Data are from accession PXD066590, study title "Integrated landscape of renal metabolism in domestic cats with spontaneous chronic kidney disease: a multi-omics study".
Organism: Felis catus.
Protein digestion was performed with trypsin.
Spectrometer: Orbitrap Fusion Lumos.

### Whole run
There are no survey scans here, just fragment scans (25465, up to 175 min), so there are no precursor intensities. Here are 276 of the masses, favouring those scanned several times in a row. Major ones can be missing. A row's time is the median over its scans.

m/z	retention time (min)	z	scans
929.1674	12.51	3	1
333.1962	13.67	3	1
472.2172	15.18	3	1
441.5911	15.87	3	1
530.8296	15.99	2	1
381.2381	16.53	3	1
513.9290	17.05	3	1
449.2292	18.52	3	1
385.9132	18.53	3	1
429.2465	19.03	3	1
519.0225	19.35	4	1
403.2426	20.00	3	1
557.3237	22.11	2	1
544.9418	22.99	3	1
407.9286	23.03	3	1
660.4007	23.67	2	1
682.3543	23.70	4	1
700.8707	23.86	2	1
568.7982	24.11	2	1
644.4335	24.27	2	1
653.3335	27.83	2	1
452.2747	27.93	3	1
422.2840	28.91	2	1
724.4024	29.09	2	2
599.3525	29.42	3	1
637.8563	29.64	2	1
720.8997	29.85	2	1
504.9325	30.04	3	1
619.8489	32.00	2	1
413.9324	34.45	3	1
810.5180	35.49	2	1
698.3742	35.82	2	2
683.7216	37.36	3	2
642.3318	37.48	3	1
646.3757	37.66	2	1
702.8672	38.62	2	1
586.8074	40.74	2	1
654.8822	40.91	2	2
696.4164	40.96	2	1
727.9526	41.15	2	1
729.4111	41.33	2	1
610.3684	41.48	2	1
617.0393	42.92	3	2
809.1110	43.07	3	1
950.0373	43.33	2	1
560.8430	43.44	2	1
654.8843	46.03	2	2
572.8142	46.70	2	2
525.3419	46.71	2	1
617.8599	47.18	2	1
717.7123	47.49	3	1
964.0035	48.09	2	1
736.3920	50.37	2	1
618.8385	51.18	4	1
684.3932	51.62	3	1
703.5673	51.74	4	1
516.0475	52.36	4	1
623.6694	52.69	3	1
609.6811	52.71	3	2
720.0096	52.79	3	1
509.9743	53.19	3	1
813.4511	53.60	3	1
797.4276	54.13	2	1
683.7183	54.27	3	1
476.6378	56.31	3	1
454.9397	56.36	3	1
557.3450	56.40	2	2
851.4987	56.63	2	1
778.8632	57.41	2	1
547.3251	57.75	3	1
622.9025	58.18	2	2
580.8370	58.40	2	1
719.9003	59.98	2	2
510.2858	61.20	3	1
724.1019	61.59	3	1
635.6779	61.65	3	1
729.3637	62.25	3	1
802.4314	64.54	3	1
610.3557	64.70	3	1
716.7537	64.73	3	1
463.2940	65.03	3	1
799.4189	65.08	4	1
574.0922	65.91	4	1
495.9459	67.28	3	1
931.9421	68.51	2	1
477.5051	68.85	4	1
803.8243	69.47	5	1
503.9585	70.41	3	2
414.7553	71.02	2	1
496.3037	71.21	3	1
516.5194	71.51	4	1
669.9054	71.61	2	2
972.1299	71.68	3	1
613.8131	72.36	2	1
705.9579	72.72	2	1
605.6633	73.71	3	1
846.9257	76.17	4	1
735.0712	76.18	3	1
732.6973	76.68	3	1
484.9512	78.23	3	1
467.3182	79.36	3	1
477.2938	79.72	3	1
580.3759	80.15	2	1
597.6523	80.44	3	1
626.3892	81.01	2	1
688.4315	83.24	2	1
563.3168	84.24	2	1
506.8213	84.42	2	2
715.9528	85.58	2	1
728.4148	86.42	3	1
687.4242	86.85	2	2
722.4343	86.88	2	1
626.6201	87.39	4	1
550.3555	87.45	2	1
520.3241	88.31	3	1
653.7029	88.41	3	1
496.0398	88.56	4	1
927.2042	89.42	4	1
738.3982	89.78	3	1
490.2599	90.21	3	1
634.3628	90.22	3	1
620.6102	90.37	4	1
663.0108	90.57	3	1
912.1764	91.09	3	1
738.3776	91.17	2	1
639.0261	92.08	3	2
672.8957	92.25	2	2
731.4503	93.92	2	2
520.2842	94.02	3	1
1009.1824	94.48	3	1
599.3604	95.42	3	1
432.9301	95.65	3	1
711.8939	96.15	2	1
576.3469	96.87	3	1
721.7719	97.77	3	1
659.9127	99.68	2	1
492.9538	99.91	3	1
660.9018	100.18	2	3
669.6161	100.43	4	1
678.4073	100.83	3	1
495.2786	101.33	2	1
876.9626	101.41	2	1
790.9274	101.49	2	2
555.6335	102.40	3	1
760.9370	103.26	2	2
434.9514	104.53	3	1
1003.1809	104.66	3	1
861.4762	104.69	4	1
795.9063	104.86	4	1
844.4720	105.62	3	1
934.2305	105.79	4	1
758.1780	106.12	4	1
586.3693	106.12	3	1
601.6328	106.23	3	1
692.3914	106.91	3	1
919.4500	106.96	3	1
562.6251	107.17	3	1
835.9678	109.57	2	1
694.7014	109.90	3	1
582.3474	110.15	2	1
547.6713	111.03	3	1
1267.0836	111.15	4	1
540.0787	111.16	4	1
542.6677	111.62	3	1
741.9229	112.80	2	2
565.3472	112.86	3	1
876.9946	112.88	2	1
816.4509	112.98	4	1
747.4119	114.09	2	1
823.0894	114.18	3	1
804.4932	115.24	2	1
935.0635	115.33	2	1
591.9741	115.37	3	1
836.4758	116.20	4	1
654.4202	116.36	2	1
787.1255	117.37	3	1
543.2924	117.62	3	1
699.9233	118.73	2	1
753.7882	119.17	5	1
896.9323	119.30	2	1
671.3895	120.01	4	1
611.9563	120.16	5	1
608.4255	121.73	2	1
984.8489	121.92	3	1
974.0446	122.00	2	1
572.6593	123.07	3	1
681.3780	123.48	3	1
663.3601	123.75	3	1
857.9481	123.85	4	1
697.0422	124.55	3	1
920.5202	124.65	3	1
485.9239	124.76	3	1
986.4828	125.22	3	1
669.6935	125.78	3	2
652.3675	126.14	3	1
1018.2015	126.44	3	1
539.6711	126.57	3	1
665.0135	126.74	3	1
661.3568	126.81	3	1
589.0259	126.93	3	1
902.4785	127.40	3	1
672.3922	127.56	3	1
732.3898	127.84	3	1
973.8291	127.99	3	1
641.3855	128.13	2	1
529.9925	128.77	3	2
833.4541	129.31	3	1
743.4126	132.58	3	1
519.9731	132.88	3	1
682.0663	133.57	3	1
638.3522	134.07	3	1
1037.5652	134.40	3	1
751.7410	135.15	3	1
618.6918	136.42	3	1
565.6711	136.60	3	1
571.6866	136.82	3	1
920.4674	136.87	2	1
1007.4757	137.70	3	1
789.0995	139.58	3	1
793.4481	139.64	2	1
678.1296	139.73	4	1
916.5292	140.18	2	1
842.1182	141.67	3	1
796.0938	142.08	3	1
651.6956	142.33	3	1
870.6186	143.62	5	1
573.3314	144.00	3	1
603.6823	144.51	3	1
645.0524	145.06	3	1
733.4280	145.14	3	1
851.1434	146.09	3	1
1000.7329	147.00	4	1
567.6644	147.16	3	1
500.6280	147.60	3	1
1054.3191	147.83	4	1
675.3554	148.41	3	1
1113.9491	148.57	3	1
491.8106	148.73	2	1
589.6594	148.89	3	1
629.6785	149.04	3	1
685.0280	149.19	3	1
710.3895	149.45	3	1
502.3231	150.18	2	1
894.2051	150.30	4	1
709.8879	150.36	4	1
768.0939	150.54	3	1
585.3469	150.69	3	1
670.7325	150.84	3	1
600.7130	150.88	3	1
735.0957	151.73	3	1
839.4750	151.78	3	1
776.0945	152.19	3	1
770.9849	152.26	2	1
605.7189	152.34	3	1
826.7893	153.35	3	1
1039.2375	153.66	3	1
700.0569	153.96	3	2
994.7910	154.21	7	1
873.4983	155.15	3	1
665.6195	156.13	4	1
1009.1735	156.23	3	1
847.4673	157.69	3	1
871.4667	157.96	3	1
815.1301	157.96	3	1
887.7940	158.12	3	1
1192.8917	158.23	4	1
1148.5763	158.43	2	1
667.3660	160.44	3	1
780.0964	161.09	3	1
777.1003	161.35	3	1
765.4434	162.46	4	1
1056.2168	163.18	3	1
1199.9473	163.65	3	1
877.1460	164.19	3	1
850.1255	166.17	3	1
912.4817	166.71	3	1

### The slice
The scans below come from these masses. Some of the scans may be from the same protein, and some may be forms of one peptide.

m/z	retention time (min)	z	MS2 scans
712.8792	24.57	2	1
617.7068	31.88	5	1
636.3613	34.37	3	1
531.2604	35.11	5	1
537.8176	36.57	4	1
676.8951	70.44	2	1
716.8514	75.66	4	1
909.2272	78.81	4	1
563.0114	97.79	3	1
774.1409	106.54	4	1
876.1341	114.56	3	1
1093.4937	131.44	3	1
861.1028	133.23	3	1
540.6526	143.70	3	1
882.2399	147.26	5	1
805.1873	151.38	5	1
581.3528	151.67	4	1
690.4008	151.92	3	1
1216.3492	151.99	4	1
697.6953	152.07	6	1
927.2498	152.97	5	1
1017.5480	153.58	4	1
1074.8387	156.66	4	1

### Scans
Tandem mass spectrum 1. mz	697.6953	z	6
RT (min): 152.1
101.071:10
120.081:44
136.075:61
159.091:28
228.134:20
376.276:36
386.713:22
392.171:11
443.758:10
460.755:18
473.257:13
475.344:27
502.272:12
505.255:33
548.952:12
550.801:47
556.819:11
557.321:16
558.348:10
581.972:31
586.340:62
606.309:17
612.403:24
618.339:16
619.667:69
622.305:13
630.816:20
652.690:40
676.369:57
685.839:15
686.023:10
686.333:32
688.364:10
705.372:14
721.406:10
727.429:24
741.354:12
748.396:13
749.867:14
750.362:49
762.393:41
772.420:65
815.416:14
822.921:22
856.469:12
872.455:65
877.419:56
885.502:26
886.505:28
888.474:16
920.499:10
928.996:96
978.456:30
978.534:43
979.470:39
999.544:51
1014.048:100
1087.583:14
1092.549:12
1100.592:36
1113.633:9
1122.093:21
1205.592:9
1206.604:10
Sequences that fit:
1) [TMT6plex]-FNDLGEEHFRGLVLVAFSQYLQQC[Carbamidomethyl]PFEDHVK[TMT6plex] (99%)
Annotation:
mz,ion
101.071,immonium Q
120.081,immonium F
136.075,immonium Y
376.276,y1+
475.344,y2+
502.272,y6++
548.952,b12+++
550.801,y7++
581.972,b13+++
606.309,b3+
612.403,y3+
619.667,b14+++
622.305,y8-NH3++
630.816,y8++
652.690,b15+++
676.369,b16+++
685.839,y9-H2O++
686.333,y9-NH3++
727.429,y4+
749.867,y10-H2O++
750.362,y10-NH3++
815.416,y11++
822.921,b12++
856.469,y5+
872.455,b13++
928.996,b14++
978.534,b15++
1014.048,b16++
1087.583,b17++
1100.592,y7+
1122.093,b18-H2O++

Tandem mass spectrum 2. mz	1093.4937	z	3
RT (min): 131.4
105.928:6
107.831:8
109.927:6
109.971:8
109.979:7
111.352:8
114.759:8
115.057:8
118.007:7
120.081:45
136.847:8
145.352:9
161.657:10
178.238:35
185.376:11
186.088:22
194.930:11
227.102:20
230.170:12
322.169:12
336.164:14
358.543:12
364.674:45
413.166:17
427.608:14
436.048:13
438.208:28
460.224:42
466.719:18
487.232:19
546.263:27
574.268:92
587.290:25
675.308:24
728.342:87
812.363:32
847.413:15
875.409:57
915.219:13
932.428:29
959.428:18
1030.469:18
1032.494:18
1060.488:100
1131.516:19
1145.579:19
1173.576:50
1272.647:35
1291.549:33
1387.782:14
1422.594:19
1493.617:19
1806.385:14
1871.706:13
Sequences that fit:
1) [TMT6plex]-DDNPGFGQLVTPEADAMC[Carbamidomethyl]TAFHENEQR (99%)
Annotation:
mz,ion
120.081,immonium F
186.088,internal GQ
227.102,internal PE
230.170,cleaved tag
413.166,internal PEAD
460.224,b2+
487.232,internal PGFGQ
546.263,y4+
574.268,b3+
675.308,y5+
728.342,b5+
812.363,y6+
847.413,a6+
875.409,b6+
932.428,b7+
959.428,y7+
1030.469,y8+
1032.494,a8+
1060.488,b8+
1131.516,y9+
1145.579,a9+
1173.576,b9+
1272.647,b10+
1291.549,y10+
1422.594,y11+
1493.617,y12+

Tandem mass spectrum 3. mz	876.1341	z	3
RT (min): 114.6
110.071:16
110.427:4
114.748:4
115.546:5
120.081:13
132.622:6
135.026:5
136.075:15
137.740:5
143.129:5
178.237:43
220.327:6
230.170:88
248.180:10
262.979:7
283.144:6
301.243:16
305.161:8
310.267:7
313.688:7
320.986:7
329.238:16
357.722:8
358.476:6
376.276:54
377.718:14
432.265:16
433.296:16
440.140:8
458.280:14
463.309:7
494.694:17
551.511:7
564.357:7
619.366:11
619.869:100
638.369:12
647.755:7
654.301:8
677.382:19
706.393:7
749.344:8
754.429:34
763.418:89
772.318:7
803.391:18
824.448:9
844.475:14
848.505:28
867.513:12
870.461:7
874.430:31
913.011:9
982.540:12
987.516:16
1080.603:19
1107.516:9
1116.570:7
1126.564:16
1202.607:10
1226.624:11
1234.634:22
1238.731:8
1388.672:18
Sequences that fit:
1) [TMT6plex]-VENC[Carbamidomethyl]AALSGAAN[Deamidated]GK[TMT6plex]WFDK[TMT6plex] (90%)
Annotation:
mz,ion
120.081,immonium F
230.170,cleaved tag
301.243,a1+
329.238,b1+
376.276,y1+
458.280,b2+
619.869,y6++
638.369,y3+
677.382,y7++
803.391,b5+
824.448,y4+
870.461,parent-NH3+++
874.430,b6+
987.516,b7+
1202.607,b10+
1238.731,y6+
1388.672,b12+

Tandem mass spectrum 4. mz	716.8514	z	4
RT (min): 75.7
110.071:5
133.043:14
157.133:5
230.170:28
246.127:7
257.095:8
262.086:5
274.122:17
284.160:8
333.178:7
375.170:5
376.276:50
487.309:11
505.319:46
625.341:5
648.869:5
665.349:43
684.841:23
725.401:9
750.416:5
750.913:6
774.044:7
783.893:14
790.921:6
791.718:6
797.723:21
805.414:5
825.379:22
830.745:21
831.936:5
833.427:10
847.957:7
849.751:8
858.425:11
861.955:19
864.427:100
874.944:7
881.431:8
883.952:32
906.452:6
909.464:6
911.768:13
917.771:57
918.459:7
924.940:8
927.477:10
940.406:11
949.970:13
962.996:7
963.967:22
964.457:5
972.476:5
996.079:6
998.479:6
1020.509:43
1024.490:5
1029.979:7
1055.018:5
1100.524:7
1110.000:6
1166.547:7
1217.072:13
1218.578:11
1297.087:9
Sequences that fit:
1) LC[Carbamidomethyl]TVASLRDK[TMT6plex]YGEMADC[Carbamidomethyl]C[Carbamidomethyl]EK[TMT6plex] (99%)
Annotation:
mz,ion
133.043,immonium C(cam)
230.170,cleaved tag
246.127,a2+
262.086,internal C[Carbamidomethyl]T
274.122,b2+
333.178,y3++
375.170,b3+
376.276,y1+
487.309,y2-H2O+
505.319,y2+
665.349,y3+
774.044,y15+++
797.723,y16+++
825.379,y4+
830.745,y17+++
861.955,b13++
864.427,y18+++
917.771,y19+++
924.940,y11++
927.477,b14++
940.406,y5+
962.996,b15++
1020.509,b16++
1100.524,b17++

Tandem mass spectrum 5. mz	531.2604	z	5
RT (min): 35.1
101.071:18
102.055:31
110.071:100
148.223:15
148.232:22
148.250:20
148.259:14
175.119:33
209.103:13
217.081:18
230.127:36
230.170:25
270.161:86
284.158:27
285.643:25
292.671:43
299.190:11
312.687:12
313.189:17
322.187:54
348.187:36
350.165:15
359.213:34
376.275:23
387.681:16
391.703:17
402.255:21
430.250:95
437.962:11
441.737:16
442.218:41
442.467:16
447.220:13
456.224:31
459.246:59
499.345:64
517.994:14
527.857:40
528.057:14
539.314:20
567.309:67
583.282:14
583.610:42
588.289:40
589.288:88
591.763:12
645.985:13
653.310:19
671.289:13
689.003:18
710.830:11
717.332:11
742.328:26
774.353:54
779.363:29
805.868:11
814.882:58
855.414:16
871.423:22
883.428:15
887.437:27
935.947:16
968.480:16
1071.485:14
Sequences that fit:
1) [TMT6plex]-EAHQSEIAHRFN[Deamidated]DLGEEHFR (75%)
2) [TMT6plex]-EAHQSEIAHR[Deamidated]FNDLGEEHFR (10%)
3) another sequence or form (15%)
The fragments leave the site open.
Annotation for the leading candidate:
mz,ion
101.071,immonium Q
102.055,immonium E
110.071,immonium H
175.119,y1+
209.103,internal AH
217.081,internal SE
230.127,y3++
230.170,cleaved tag
284.158,b3++
285.643,y4-H2O++
322.187,y2+
348.187,b4++
350.165,y5-H2O++
359.213,b1+
387.681,y6++
391.703,b5++
402.255,a2+
430.250,b2+
442.218,y3-NH3+
447.220,b6-H2O++
456.224,b6++
459.246,y3+
527.857,parent-NH3^5
528.057,parent-NH3^5 13C
539.314,a3+
567.309,b3+
588.289,y4+
589.288,b13+++
645.985,b15+++
653.310,y16+++
689.003,b16+++
710.830,y11++
717.332,y5+
774.353,y6+
779.363,y12++
814.882,y13++
871.423,y14++
883.428,b13++
887.437,y7+
935.947,y15++
968.480,b15++

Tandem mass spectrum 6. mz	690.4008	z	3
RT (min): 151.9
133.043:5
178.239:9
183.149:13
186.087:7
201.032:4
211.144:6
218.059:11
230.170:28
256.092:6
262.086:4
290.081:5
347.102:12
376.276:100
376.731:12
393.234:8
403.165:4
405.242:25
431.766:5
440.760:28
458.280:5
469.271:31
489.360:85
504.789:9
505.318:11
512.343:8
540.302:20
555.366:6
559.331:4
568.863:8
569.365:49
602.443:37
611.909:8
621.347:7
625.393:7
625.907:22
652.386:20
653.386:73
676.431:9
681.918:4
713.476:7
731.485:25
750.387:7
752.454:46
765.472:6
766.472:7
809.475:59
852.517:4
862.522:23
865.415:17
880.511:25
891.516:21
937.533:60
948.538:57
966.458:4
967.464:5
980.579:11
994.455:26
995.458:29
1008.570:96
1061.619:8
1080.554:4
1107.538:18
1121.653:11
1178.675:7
Sequences that fit:
1) [TMT6plex]-YFLVGAGAIGC[Carbamidomethyl]ELLK[TMT6plex] (99%)
Annotation:
mz,ion
133.043,immonium C(cam)
186.087,internal GAG
218.059,internal GC[Carbamidomethyl]
230.170,cleaved tag
262.086,internal C[Carbamidomethyl]E-CO
290.081,internal C[Carbamidomethyl]E
347.102,internal GC[Carbamidomethyl]E
376.276,y1+
393.234,b1+
403.165,internal C[Carbamidomethyl]EL
489.360,y2+
540.302,b2+
602.443,y3+
625.393,a3+
653.386,b3+
713.476,y4-H2O+
731.485,y4+
752.454,b4+
809.475,b5+
852.517,a6+
880.511,b6+
891.516,y5+
937.533,b7+
948.538,y6+
980.579,a8+
1008.570,b8+
1061.619,y7+
1121.653,b9+
1178.675,b10+

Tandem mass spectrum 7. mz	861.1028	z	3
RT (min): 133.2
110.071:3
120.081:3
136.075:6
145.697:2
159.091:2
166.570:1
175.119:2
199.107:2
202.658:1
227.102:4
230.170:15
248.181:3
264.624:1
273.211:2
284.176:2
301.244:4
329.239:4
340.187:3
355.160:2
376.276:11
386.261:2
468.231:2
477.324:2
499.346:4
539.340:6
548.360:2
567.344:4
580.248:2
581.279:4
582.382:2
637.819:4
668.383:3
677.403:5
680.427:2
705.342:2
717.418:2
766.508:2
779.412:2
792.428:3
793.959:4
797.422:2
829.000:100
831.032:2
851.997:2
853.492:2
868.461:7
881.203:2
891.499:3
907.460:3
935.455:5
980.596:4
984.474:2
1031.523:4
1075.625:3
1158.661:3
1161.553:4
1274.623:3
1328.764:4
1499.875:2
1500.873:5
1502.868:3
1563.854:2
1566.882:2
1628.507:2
Sequences that fit:
1) RHPYFYAPELLYYAEEYK[TMT6plex] (99%)
Annotation:
mz,ion
110.071,immonium H
120.081,immonium F
136.075,immonium Y
230.170,cleaved tag
340.187,internal PEL
376.276,y1+
468.231,b7++
539.340,y2+
581.279,b9++
637.819,b10++
668.383,y3+
779.412,y4-H2O+
797.422,y4+
868.461,y5+
907.460,a7+
935.455,b7+
1031.523,y6+
1161.553,b9+
1274.623,b10+

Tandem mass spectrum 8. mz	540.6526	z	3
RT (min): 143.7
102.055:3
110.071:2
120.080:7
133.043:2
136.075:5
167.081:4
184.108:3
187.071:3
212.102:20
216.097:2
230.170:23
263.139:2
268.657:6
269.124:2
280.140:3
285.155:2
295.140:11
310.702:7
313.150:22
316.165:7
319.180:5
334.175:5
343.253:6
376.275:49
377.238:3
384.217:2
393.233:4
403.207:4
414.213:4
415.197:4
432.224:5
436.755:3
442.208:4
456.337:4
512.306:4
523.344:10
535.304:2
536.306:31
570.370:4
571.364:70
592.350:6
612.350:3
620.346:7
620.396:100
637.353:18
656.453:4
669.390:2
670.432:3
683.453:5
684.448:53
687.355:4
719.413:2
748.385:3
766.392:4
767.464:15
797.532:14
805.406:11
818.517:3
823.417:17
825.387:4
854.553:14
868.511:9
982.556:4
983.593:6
Sequences that fit:
1) [TMT6plex]-ILDILGETC[Carbamidomethyl]K[TMT6plex] (99%)
Annotation:
mz,ion
102.055,immonium E
133.043,immonium C(cam)
187.071,internal GE
230.170,cleaved tag
268.657,y2++
319.180,y3++
343.253,b1+
376.275,y1+
403.207,y5-H2O++
456.337,b2+
536.306,y2+
571.364,b3+
637.353,y3+
656.453,a4+
684.448,b4+
748.385,y4-H2O+
766.392,y4+
797.532,b5+
805.406,y5-H2O+
823.417,y5+
854.553,b6+
983.593,b7+

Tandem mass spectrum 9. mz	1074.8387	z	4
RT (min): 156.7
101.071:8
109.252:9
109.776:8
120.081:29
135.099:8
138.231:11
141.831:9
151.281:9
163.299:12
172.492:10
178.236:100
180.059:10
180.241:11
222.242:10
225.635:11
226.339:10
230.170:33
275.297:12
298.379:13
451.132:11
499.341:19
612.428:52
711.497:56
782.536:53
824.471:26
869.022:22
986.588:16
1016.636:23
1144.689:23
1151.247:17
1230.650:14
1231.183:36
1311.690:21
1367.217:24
Sequences that fit:
1) [TMT6plex]-GLVLVAFSQYLQQC[Carbamidomethyl]PFEDHVK[TMT6plex]LVNEVTEFAK[TMT6plex] (90%)
Annotation:
mz,ion
101.071,immonium Q
120.081,immonium F
230.170,cleaved tag
499.341,b3+
612.428,b4+
711.497,b5+
782.536,b6+
824.471,y5+
986.588,y13++
1016.636,b8+
1144.689,b9+

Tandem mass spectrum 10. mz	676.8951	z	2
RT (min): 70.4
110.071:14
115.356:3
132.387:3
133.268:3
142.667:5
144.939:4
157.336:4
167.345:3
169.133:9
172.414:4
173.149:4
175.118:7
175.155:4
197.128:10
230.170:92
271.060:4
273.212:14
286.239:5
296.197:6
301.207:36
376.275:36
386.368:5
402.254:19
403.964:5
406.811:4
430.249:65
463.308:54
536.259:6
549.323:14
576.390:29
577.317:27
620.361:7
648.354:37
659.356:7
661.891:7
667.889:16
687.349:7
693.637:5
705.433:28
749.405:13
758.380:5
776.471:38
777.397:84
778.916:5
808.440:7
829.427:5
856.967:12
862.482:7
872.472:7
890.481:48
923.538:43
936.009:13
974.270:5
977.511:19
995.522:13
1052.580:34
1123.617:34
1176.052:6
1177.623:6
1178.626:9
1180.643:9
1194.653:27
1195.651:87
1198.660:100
Sequences that fit:
1) [TMT6plex]-AEFAEISK[TMT6plex] (99%)
Annotation:
mz,ion
230.170,cleaved tag
273.212,a1+
301.207,b1+
376.275,y1+
402.254,a2+
430.249,b2+
463.308,y2+
549.323,a3+
576.390,y3+
577.317,b3+
620.361,a4+
648.354,b4+
667.889,parent-H2O++
705.433,y4+
749.405,a5+
776.471,y5+
777.397,b5+
862.482,a6+
872.472,b6-H2O+
890.481,b6+
923.538,y6+
977.511,b7+
1052.580,y7+

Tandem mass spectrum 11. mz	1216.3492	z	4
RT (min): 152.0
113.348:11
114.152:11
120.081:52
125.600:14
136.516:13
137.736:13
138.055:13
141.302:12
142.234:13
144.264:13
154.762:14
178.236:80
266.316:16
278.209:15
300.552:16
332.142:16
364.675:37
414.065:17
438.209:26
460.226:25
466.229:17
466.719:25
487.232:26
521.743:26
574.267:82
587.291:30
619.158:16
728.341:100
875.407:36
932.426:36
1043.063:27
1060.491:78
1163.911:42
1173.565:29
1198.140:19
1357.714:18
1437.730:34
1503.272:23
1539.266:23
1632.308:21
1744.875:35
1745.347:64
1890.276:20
Sequences that fit:
1) [TMT6plex]-DDNPGFGQLVTPEADAMC[Carbamidomethyl]TAFHENEQRFLGK[TMT6plex]YLYEIAR picked at isotope +1 (90%)
Annotation:
mz,ion
120.081,immonium F
460.226,b2+
487.232,internal PGFGQ
574.267,b3+
728.341,b5+
875.407,b6+
932.426,b7+
1060.491,b8+
1173.565,b9+
1198.140,y17++
1357.714,y20++
1437.730,y21++
1503.272,y22++

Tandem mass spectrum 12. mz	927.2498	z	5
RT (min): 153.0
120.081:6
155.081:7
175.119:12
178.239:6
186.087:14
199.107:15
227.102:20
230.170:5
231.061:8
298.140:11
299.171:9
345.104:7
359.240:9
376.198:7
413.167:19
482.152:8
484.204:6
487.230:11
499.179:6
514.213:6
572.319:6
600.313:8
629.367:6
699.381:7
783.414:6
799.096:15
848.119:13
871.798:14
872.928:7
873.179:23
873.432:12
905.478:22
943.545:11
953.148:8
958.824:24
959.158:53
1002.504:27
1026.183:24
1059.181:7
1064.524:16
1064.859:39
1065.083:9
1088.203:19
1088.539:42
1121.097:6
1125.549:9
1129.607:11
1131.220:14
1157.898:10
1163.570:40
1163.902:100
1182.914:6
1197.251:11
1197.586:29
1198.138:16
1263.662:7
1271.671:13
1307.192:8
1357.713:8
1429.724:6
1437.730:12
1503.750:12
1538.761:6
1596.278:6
Sequences that fit:
1) DDNPGFGQLVTPEADAMC[Carbamidomethyl]TAFHENEQRFLGK[TMT6plex]YLYEIAR (99%)
Annotation:
mz,ion
120.081,immonium F
155.081,internal PG
175.119,y1+
186.087,internal GQ
199.107,internal TP
227.102,internal PE
230.170,cleaved tag
231.061,b2+
298.140,internal PEA
299.171,internal GQL
345.104,b3+
359.240,y3+
413.167,internal PEAD
482.152,b5-NH3+
484.204,internal PEADA
487.230,internal PGFGQ
499.179,b5+
600.313,internal PGFGQL
629.367,y13+++
799.096,y17+++
848.119,y18+++
871.798,y19+++
905.478,y20+++
943.545,y13++
958.824,y21+++
959.158,y21+++ 13C
1002.504,y22+++
1026.183,y23+++
1064.524,y24+++
1064.859,y24+++ 13C
1065.083,y15++
1088.203,y25+++
1088.539,y25+++ 13C
1121.097,y16-NH3++
1129.607,y16++
1131.220,y26+++
1163.570,y27+++
1163.902,y27+++ 13C
1197.251,y28+++
1197.586,y28+++ 13C
1198.138,y17++
1271.671,y18++
1307.192,y19++
1357.713,y20++
1437.730,y21++
1538.761,y23++
1596.278,y24++

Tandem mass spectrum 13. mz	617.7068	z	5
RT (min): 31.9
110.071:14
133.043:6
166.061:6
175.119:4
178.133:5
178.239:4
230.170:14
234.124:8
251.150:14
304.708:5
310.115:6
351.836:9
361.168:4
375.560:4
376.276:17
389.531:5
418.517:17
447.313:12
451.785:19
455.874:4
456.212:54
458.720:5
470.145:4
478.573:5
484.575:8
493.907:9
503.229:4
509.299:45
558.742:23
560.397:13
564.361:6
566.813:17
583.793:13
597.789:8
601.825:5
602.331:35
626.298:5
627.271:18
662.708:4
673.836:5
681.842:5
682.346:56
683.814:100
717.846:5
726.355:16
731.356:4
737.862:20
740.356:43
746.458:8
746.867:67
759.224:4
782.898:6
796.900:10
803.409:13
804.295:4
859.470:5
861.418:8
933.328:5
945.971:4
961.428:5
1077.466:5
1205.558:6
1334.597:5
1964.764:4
Sequences that fit:
1) IHK[TMT6plex]EC[Carbamidomethyl]C[Carbamidomethyl]HGDLLEC[Carbamidomethyl]ADDRADLAK[TMT6plex] (99%)
Annotation:
mz,ion
110.071,immonium H
133.043,immonium C(cam)
230.170,cleaved tag
251.150,b2+
304.708,b3++
310.115,internal HGD
376.276,y1+
447.313,y2+
451.785,y6++
456.212,b9+++
470.145,internal C[Carbamidomethyl]HGD
493.907,b10+++
509.299,y7++
560.397,y3+
566.813,y8++
597.789,b7++
602.331,y9++
626.298,b8++
673.836,y10-NH3++
682.346,y10++
683.814,b9++
731.356,b10-H2O++
737.862,y11-H2O++
740.356,b10++
746.458,y5+
746.867,y11++
796.900,b11++
803.409,y12++
861.418,b12++
945.971,y15++
1205.558,b18++

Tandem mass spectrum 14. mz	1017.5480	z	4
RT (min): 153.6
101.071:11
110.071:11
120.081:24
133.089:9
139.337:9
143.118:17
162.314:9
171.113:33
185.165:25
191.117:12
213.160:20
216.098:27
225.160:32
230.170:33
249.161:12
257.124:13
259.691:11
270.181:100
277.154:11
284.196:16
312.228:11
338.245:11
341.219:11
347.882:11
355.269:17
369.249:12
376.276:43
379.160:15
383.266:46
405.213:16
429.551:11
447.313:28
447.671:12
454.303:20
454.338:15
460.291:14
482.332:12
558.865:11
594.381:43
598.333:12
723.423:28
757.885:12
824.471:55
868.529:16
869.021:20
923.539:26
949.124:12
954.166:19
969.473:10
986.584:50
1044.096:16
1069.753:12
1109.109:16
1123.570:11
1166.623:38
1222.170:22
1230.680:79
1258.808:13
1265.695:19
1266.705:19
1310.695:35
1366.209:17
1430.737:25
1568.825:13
Relative to scan 9, the neutral mass is about 229.16 Da lighter. Recurring here: scan 9's y5+ and y13++. Moved by the same mass: that scan's b3+ to 270.181, b4+ to 383.266, b5+ to 482.332.
Sequences that fit:
1) GLVLVAFSQYLQQC[Carbamidomethyl]PFEDHVK[TMT6plex]LVNEVTEFAK[TMT6plex] (99%)
Annotation:
mz,ion
101.071,immonium Q
110.071,immonium H
120.081,immonium F
143.118,a2+
171.113,b2+
185.165,internal LV-CO
213.160,internal LV
216.098,internal SQ
230.170,cleaved tag
249.161,internal YL-CO
257.124,internal QQ
270.181,b3+
277.154,internal YL
284.196,internal LVA
312.228,internal VLV
355.269,a4+
376.276,y1+
379.160,internal SQY
383.266,b4+
405.213,internal QYL
447.313,y2+
454.338,a5+
482.332,b5+
594.381,y3+
723.423,y4+
824.471,y5+
868.529,y11++
923.539,y6+
986.584,y13++
1044.096,y14++
1166.623,y8+
1222.170,y17-NH3++
1230.680,y17++
1265.695,y9+
1266.705,y9+ 13C
1310.695,y18++
1366.209,y19-NH3++

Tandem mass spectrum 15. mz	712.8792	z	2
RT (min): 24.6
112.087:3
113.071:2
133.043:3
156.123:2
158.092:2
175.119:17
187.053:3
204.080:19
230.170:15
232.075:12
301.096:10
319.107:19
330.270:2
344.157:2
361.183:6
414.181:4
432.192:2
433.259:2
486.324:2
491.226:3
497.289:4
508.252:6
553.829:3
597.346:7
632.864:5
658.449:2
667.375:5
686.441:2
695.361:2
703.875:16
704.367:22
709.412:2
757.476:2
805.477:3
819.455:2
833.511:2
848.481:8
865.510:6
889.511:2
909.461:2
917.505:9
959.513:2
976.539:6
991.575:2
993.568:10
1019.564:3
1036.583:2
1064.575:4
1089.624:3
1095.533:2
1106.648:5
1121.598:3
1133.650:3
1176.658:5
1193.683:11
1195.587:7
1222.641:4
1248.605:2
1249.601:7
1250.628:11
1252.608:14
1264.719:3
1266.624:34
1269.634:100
Sequences that fit:
1) C[Carbamidomethyl]ASLQK[TMT6plex]FGER (50%)
2) C[Carbamidomethyl]ASIQK[TMT6plex]FGER (50%)
The sequence fits with Ile and with Leu.
Annotation for the leading candidate:
mz,ion
112.087,immonium R-NH3
133.043,a1+
158.092,y1-NH3+
175.119,y1+
204.080,a2+
230.170,cleaved tag
232.075,b2+
301.096,b3-H2O+
319.107,b3+
344.157,y3-NH3+
361.183,y3+
414.181,b4-H2O+
432.192,b4+
433.259,y5++
486.324,internal QK[TMT6plex]
491.226,y4-NH3+
497.289,y6++
508.252,y4+
553.829,y7++
597.346,y8++
632.864,y9++
686.441,internal SLQK[TMT6plex]
703.875,parent-H2O++
704.367,parent-NH3++
848.481,y5-NH3+
865.510,y5+
889.511,a6+
917.505,b6+
976.539,y6-NH3+
993.568,y6+
1036.583,a7+
1064.575,b7+
1089.624,y7-NH3+
1106.648,y7+
1121.598,b8+
1176.658,y8-NH3+
1193.683,y8+
1264.719,y9+

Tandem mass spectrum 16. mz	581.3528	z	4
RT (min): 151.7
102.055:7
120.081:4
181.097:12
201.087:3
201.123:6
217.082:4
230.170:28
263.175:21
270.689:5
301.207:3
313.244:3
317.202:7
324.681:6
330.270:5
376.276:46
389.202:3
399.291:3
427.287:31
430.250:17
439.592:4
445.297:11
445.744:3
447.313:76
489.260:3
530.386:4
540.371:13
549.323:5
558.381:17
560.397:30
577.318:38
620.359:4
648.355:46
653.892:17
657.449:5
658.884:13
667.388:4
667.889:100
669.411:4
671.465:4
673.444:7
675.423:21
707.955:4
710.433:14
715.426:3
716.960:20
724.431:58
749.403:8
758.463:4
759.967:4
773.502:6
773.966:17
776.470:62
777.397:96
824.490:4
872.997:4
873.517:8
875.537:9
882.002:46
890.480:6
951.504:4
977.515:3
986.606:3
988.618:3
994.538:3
Against scan 10, this peptide measures about 969.61 Da heavier. Recurring here: scan 10's b1+, b2+, b3+, b4+, b5+, b6+, b7+ and y1+.
Sequences that fit:
1) [TMT6plex]-AEFAEISK[TMT6plex]LVTDLAK[TMT6plex] (99%)
Annotation:
mz,ion
102.055,immonium E
120.081,immonium F
201.087,internal AE
201.123,internal IS
217.082,internal TD
230.170,cleaved tag
301.207,b1+
376.276,y1+
427.287,internal SK[TMT6plex]-H2O
430.250,b2+
445.297,internal SK[TMT6plex]
447.313,y2+
540.371,internal ISK[TMT6plex]-H2O
549.323,a3+
558.381,internal ISK[TMT6plex]
560.397,y3+
577.318,b3+
620.359,a4+
648.355,b4+
657.449,internal SK[TMT6plex]LV
658.884,b8-H2O++
667.889,b8++
671.465,internal ISK[TMT6plex]L
673.444,y8++
675.423,y4+
707.955,y9-H2O++
715.426,b9-H2O++
716.960,y9++
724.431,b9++
749.403,a5+
758.463,y5-H2O+
773.502,y10++
773.966,b10++
776.470,y5+
777.397,b5+
824.490,b11++
872.997,b12-H2O++
875.537,y6+
882.002,b12++
890.480,b6+
977.515,b7+
988.618,y7+

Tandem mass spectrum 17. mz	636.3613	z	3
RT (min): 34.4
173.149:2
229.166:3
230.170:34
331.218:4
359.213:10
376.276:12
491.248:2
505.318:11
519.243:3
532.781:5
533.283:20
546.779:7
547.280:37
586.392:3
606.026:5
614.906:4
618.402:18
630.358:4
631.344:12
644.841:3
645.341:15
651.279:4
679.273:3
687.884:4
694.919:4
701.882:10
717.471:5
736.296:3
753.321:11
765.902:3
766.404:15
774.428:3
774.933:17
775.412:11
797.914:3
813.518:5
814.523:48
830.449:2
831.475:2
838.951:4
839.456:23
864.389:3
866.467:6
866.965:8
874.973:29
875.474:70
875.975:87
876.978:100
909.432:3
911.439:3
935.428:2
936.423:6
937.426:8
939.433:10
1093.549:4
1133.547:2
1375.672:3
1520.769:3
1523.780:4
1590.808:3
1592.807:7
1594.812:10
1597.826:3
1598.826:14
Sequences that fit:
1) [TMT6plex]-EC[Carbamidomethyl]C[Carbamidomethyl]GK[TMT6plex]PVLEK[TMT6plex] (99%)
Annotation:
mz,ion
230.170,cleaved tag
331.218,a1+
359.213,b1+
376.276,y1+
491.248,a2+
505.318,y2+
519.243,b2+
547.280,b5++
586.392,y6++
614.906,y7++
618.402,y3+
630.358,parent-H2O+++
645.341,b7++
651.279,a3+
679.273,b3+
694.919,y8++
701.882,b8++
717.471,y4+
736.296,b4+
766.404,b9++
774.933,y9++
814.523,y5+
1093.549,b5+

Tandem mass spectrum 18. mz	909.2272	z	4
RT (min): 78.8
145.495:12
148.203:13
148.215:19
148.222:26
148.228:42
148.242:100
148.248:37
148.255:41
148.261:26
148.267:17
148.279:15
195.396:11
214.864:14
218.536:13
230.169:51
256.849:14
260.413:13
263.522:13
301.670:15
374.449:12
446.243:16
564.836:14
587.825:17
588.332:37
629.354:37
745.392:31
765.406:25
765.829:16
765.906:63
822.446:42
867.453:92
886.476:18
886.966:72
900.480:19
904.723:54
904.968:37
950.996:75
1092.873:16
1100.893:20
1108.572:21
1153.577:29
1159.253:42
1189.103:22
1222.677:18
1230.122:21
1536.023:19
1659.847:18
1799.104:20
Sequences that fit:
1) [TMT6plex]-SEPVK[TMT6plex]EEGSELEQPFAQDTSSVGPDRK[TMT6plex] (90%)
Annotation:
mz,ion
230.169,cleaved tag
446.243,b2+
564.836,b6++
588.332,y9++
629.354,b7++
745.392,y12++
765.906,b10++
822.446,b11++
867.453,y14++
886.966,b12++
904.723,parent-H2O++++
904.968,parent-NH3++++
950.996,b13++
1108.572,b16++
1189.103,y20++
1230.122,b18++

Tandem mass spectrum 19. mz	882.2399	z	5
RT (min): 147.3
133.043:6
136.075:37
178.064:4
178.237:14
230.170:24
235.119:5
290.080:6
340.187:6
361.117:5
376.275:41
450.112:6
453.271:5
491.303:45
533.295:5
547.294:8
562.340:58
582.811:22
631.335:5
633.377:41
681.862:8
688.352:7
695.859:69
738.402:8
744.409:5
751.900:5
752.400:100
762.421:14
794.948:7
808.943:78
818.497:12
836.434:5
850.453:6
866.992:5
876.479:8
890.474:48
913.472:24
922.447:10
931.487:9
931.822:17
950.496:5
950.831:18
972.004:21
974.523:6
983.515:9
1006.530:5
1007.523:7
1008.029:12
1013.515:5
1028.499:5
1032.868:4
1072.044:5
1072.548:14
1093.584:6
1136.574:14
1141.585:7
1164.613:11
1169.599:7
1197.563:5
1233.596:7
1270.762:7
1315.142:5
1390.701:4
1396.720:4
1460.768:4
Sequences that fit:
1) [TMT6plex]-RHPYFYAPELLYYAEEYK[TMT6plex]GVFTEC[Carbamidomethyl]C[Carbamidomethyl]EAADK[TMT6plex] (99%)
Annotation:
mz,ion
133.043,immonium C(cam)
136.075,immonium Y
230.170,cleaved tag
235.119,internal HP
290.080,internal EC[Carbamidomethyl]
340.187,internal PEL
361.117,internal C[Carbamidomethyl]EA
376.275,y1+
450.112,internal EC[Carbamidomethyl]C[Carbamidomethyl]
453.271,internal PELL
491.303,y2+
547.294,b6++
562.340,y3+
582.811,b7++
631.335,b8++
633.377,y4+
695.859,b9++
744.409,y5-H2O+
752.400,b10++
762.421,y5+
808.943,b11++
890.474,b12++
922.447,y6+
931.487,b18+++
931.822,b18+++ 13C
950.496,b19+++
972.004,b13++
983.515,b20+++
1007.523,b14++
1008.029,b14++ 13C
1072.044,b15++
1093.584,b6+
1136.574,b16++
1164.613,b7+
1197.563,y16++
1390.701,b9+
1396.720,b18++
Probable second peptide in the scan: [TMT6plex]-IQFTVPLLEPHLDPEAAEQIR, charge 3, m/z 882.49; its peaks: b5+ 818.497, y8+ 913.472, y9+ 1028.499, y10+ 1141.585, b9+ 1270.762

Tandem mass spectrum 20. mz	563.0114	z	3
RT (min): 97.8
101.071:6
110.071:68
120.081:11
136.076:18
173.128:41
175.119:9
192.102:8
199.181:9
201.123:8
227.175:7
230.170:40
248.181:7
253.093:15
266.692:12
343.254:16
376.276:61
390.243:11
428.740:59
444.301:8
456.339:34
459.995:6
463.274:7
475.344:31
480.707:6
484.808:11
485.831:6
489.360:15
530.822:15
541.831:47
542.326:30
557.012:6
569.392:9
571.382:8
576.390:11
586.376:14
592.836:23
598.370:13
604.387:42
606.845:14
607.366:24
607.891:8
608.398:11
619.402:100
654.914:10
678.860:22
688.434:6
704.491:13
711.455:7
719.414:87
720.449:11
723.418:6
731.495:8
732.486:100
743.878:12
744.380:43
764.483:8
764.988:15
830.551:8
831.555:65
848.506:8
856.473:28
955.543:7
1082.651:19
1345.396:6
Sequences that fit:
1) [TMT6plex]-IIYIVHDEVK[TMT6plex] (99%)
Annotation:
mz,ion
110.071,immonium H
136.076,immonium Y
230.170,cleaved tag
253.093,internal HD
343.254,b1+
376.276,y1+
428.740,y5++
456.339,b2+
475.344,y2+
484.808,b6++
542.326,b7++
557.012,parent-H2O+++
586.376,y3-H2O+
604.387,y3+
606.845,b8++
619.402,b3+
704.491,a4+
719.414,y4+
732.486,b4+
831.555,b5+
856.473,y5+
955.543,y6+

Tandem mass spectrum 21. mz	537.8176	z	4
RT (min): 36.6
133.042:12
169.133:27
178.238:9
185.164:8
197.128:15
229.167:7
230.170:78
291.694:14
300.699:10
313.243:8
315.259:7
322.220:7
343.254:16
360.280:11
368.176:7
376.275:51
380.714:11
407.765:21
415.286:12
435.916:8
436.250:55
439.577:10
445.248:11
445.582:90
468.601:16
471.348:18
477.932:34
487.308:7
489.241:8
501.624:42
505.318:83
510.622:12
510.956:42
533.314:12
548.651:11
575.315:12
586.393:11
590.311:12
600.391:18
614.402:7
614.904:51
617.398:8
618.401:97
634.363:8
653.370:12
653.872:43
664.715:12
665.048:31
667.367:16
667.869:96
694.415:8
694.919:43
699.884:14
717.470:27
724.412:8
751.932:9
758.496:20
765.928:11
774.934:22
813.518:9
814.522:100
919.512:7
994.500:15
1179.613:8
Relative to scan 17, this peptide measures about 241.18 Da heavier. Shared peaks include scan 17's y2+, y3+, y4+, y5+, y6++, y7++, y8++ and y9++. Moved by the same mass, divided by the ion's charge: scan 17's b1+ to 600.391 (b3+ here), b5++ to 667.869 (b7++ here), b7++ to 765.928 (b9++ here).
Sequences that fit:
1) LK[TMT6plex]EC[Carbamidomethyl]C[Carbamidomethyl]GK[TMT6plex]PVLEK[TMT6plex] (99%)
Annotation:
mz,ion
133.042,immonium C(cam)
169.133,internal PV-CO
197.128,internal PV
230.170,cleaved tag
291.694,b3-H2O++
300.699,b3++
376.275,y1+
380.714,b4++
407.765,y5++
415.286,internal GK[TMT6plex]
445.582,b7+++
471.348,b2+
477.932,b8+++
487.308,y2-H2O+
489.241,b6++
505.318,y2+
510.956,b9+++
533.314,parent-H2O++++
548.651,b10+++
575.315,internal C[Carbamidomethyl]GK[TMT6plex]
586.393,y6++
600.391,b3+
614.904,y7++
618.401,y3+
667.869,b7++
694.919,y8++
717.470,y4+
765.928,b9++
774.934,y9++
814.522,y5+

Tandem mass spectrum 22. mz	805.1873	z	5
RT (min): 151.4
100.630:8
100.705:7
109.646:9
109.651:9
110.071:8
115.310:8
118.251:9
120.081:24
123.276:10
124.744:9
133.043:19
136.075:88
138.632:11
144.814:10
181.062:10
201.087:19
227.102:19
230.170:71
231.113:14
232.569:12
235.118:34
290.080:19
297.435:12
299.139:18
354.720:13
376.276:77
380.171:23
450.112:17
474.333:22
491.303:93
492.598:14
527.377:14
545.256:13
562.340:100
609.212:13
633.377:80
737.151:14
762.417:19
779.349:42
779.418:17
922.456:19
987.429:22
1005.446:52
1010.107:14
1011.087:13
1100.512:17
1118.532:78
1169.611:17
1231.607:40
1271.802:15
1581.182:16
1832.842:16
Compared with scan 19, the neutral mass is about 385.26 Da lighter. Recurring here: scan 19's y1+, y2+, y3+, y4+, y5+ and y6+. Moved by the same mass: that scan's b7+ to 779.349 (b6+ here), b9+ to 1005.446 (b8+ here).
Sequences that fit:
1) HPYFYAPELLYYAEEYK[TMT6plex]GVFTEC[Carbamidomethyl]C[Carbamidomethyl]EAADK[TMT6plex] (90%)
Annotation:
mz,ion
110.071,immonium H
120.081,immonium F
133.043,immonium C(cam)
136.075,immonium Y
201.087,internal AE
227.102,internal PE
230.170,cleaved tag
235.118,b2+
290.080,internal EC[Carbamidomethyl]
376.276,y1+
380.171,b3-H2O+
450.112,internal EC[Carbamidomethyl]C[Carbamidomethyl]
491.303,y2+
545.256,b4+
562.340,y3+
633.377,y4+
762.417,y5+
779.349,b6+
779.418,internal EEYK[TMT6plex]
922.456,y6+
987.429,b8-H2O+
1005.446,b8+
1100.512,b9-H2O+
1118.532,b9+
1231.607,b10+

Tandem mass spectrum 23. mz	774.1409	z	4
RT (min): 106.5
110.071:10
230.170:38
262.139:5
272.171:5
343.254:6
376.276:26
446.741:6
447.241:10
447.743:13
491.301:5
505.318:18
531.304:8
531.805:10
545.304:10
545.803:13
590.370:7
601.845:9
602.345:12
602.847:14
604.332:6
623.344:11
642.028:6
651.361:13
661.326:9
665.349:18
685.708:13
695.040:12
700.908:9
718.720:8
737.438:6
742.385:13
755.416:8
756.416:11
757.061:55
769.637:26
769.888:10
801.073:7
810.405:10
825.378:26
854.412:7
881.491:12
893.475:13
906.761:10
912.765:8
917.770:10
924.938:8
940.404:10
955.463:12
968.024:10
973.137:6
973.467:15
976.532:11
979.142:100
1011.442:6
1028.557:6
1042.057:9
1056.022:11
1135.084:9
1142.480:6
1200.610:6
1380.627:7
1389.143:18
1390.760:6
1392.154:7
Relative to scan 4, this peptide measures about 229.16 Da heavier. Shared peaks include that scan's y1+, y2+, y3+, y4+, y5+, y11++ and y19+++. Shifted by that mass, divided by the ion's charge: that scan's b3+ to 604.332, b13++ to 976.532, b14++ to 1042.057, b16++ to 1135.084.
Sequences that fit:
1) [TMT6plex]-LC[Carbamidomethyl]TVASLRDK[TMT6plex]YGEMADC[Carbamidomethyl]C[Carbamidomethyl]EK[TMT6plex] (99%)
Annotation:
mz,ion
230.170,cleaved tag
343.254,b1+
376.276,y1+
505.318,y2+
604.332,b3+
623.344,b9++
651.361,b13+++
665.349,y3+
695.040,b14+++
718.720,b15+++
757.061,b16+++
769.637,parent-H2O++++
769.888,parent-NH3++++
810.405,b17+++
825.378,y4+
906.761,b19+++
917.770,y19+++
924.938,y11++
940.404,y5+
968.024,b13-NH3++
976.532,b13++
1011.442,y6+
1042.057,b14++
1135.084,b16++
1142.480,y7+

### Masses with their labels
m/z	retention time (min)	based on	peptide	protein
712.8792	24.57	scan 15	C[Carbamidomethyl]ASLQK[TMT6plex]FGER (I or L uncertain)	ALB
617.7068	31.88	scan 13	IHK[TMT6plex]EC[Carbamidomethyl]C[Carbamidomethyl]HGDLLEC[Carbamidomethyl]ADDRADLAK[TMT6plex]	ALB
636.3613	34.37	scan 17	[TMT6plex]-EC[Carbamidomethyl]C[Carbamidomethyl]GK[TMT6plex]PVLEK[TMT6plex]	ALB
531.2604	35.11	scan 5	[TMT6plex]-EAHQSEIAHRFN[Deamidated]DLGEEHFR (site uncertain)	ALB
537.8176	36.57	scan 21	LK[TMT6plex]EC[Carbamidomethyl]C[Carbamidomethyl]GK[TMT6plex]PVLEK[TMT6plex]	ALB
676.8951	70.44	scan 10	[TMT6plex]-AEFAEISK[TMT6plex]	ALB
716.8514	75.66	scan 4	LC[Carbamidomethyl]TVASLRDK[TMT6plex]YGEMADC[Carbamidomethyl]C[Carbamidomethyl]EK[TMT6plex]	ALB
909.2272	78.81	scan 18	[TMT6plex]-SEPVK[TMT6plex]EEGSELEQPFAQDTSSVGPDRK[TMT6plex]	SAFB
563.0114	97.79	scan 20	[TMT6plex]-IIYIVHDEVK[TMT6plex]	PSMA3
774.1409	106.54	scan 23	[TMT6plex]-LC[Carbamidomethyl]TVASLRDK[TMT6plex]YGEMADC[Carbamidomethyl]C[Carbamidomethyl]EK[TMT6plex]	ALB
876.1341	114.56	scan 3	[TMT6plex]-VENC[Carbamidomethyl]AALSGAAN[Deamidated]GK[TMT6plex]WFDK[TMT6plex]	CLEC3B
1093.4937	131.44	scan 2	[TMT6plex]-DDNPGFGQLVTPEADAMC[Carbamidomethyl]TAFHENEQR	ALB
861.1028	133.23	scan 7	RHPYFYAPELLYYAEEYK[TMT6plex]	ALB
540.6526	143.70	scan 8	[TMT6plex]-ILDILGETC[Carbamidomethyl]K[TMT6plex]	SAFB
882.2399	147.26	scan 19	[TMT6plex]-RHPYFYAPELLYYAEEYK[TMT6plex]GVFTEC[Carbamidomethyl]C[Carbamidomethyl]EAADK[TMT6plex]	ALB
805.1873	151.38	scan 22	HPYFYAPELLYYAEEYK[TMT6plex]GVFTEC[Carbamidomethyl]C[Carbamidomethyl]EAADK[TMT6plex]	ALB
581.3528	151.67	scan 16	[TMT6plex]-AEFAEISK[TMT6plex]LVTDLAK[TMT6plex]	ALB
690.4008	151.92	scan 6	[TMT6plex]-YFLVGAGAIGC[Carbamidomethyl]ELLK[TMT6plex]	UBA1
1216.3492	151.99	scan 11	[TMT6plex]-DDNPGFGQLVTPEADAMC[Carbamidomethyl]TAFHENEQRFLGK[TMT6plex]YLYEIAR picked at isotope +1	ALB
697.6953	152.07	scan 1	[TMT6plex]-FNDLGEEHFRGLVLVAFSQYLQQC[Carbamidomethyl]PFEDHVK[TMT6plex]	ALB
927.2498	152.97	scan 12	DDNPGFGQLVTPEADAMC[Carbamidomethyl]TAFHENEQRFLGK[TMT6plex]YLYEIAR	ALB
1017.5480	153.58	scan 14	GLVLVAFSQYLQQC[Carbamidomethyl]PFEDHVK[TMT6plex]LVNEVTEFAK[TMT6plex]	ALB
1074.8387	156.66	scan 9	[TMT6plex]-GLVLVAFSQYLQQC[Carbamidomethyl]PFEDHVK[TMT6plex]LVNEVTEFAK[TMT6plex]	ALB

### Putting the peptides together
- Scans 1, 2, 4, 5, 7, 9, 10, 11, 12, 13, 14, 15, 16, 17, 19, 21, 22 and 23: 15 peptides of Albumin (ALB, P49064). These scans cover residues 25-75, 98-117, 131-198, 224-233, 250-286 and 299-310 of its 608 residues.
- Scans 8 and 18: 2 peptides of Scaffold attachment factor B (SAFB, A0ABI7ZQH9). These scans cover residues 355-391 of its 1041 residues.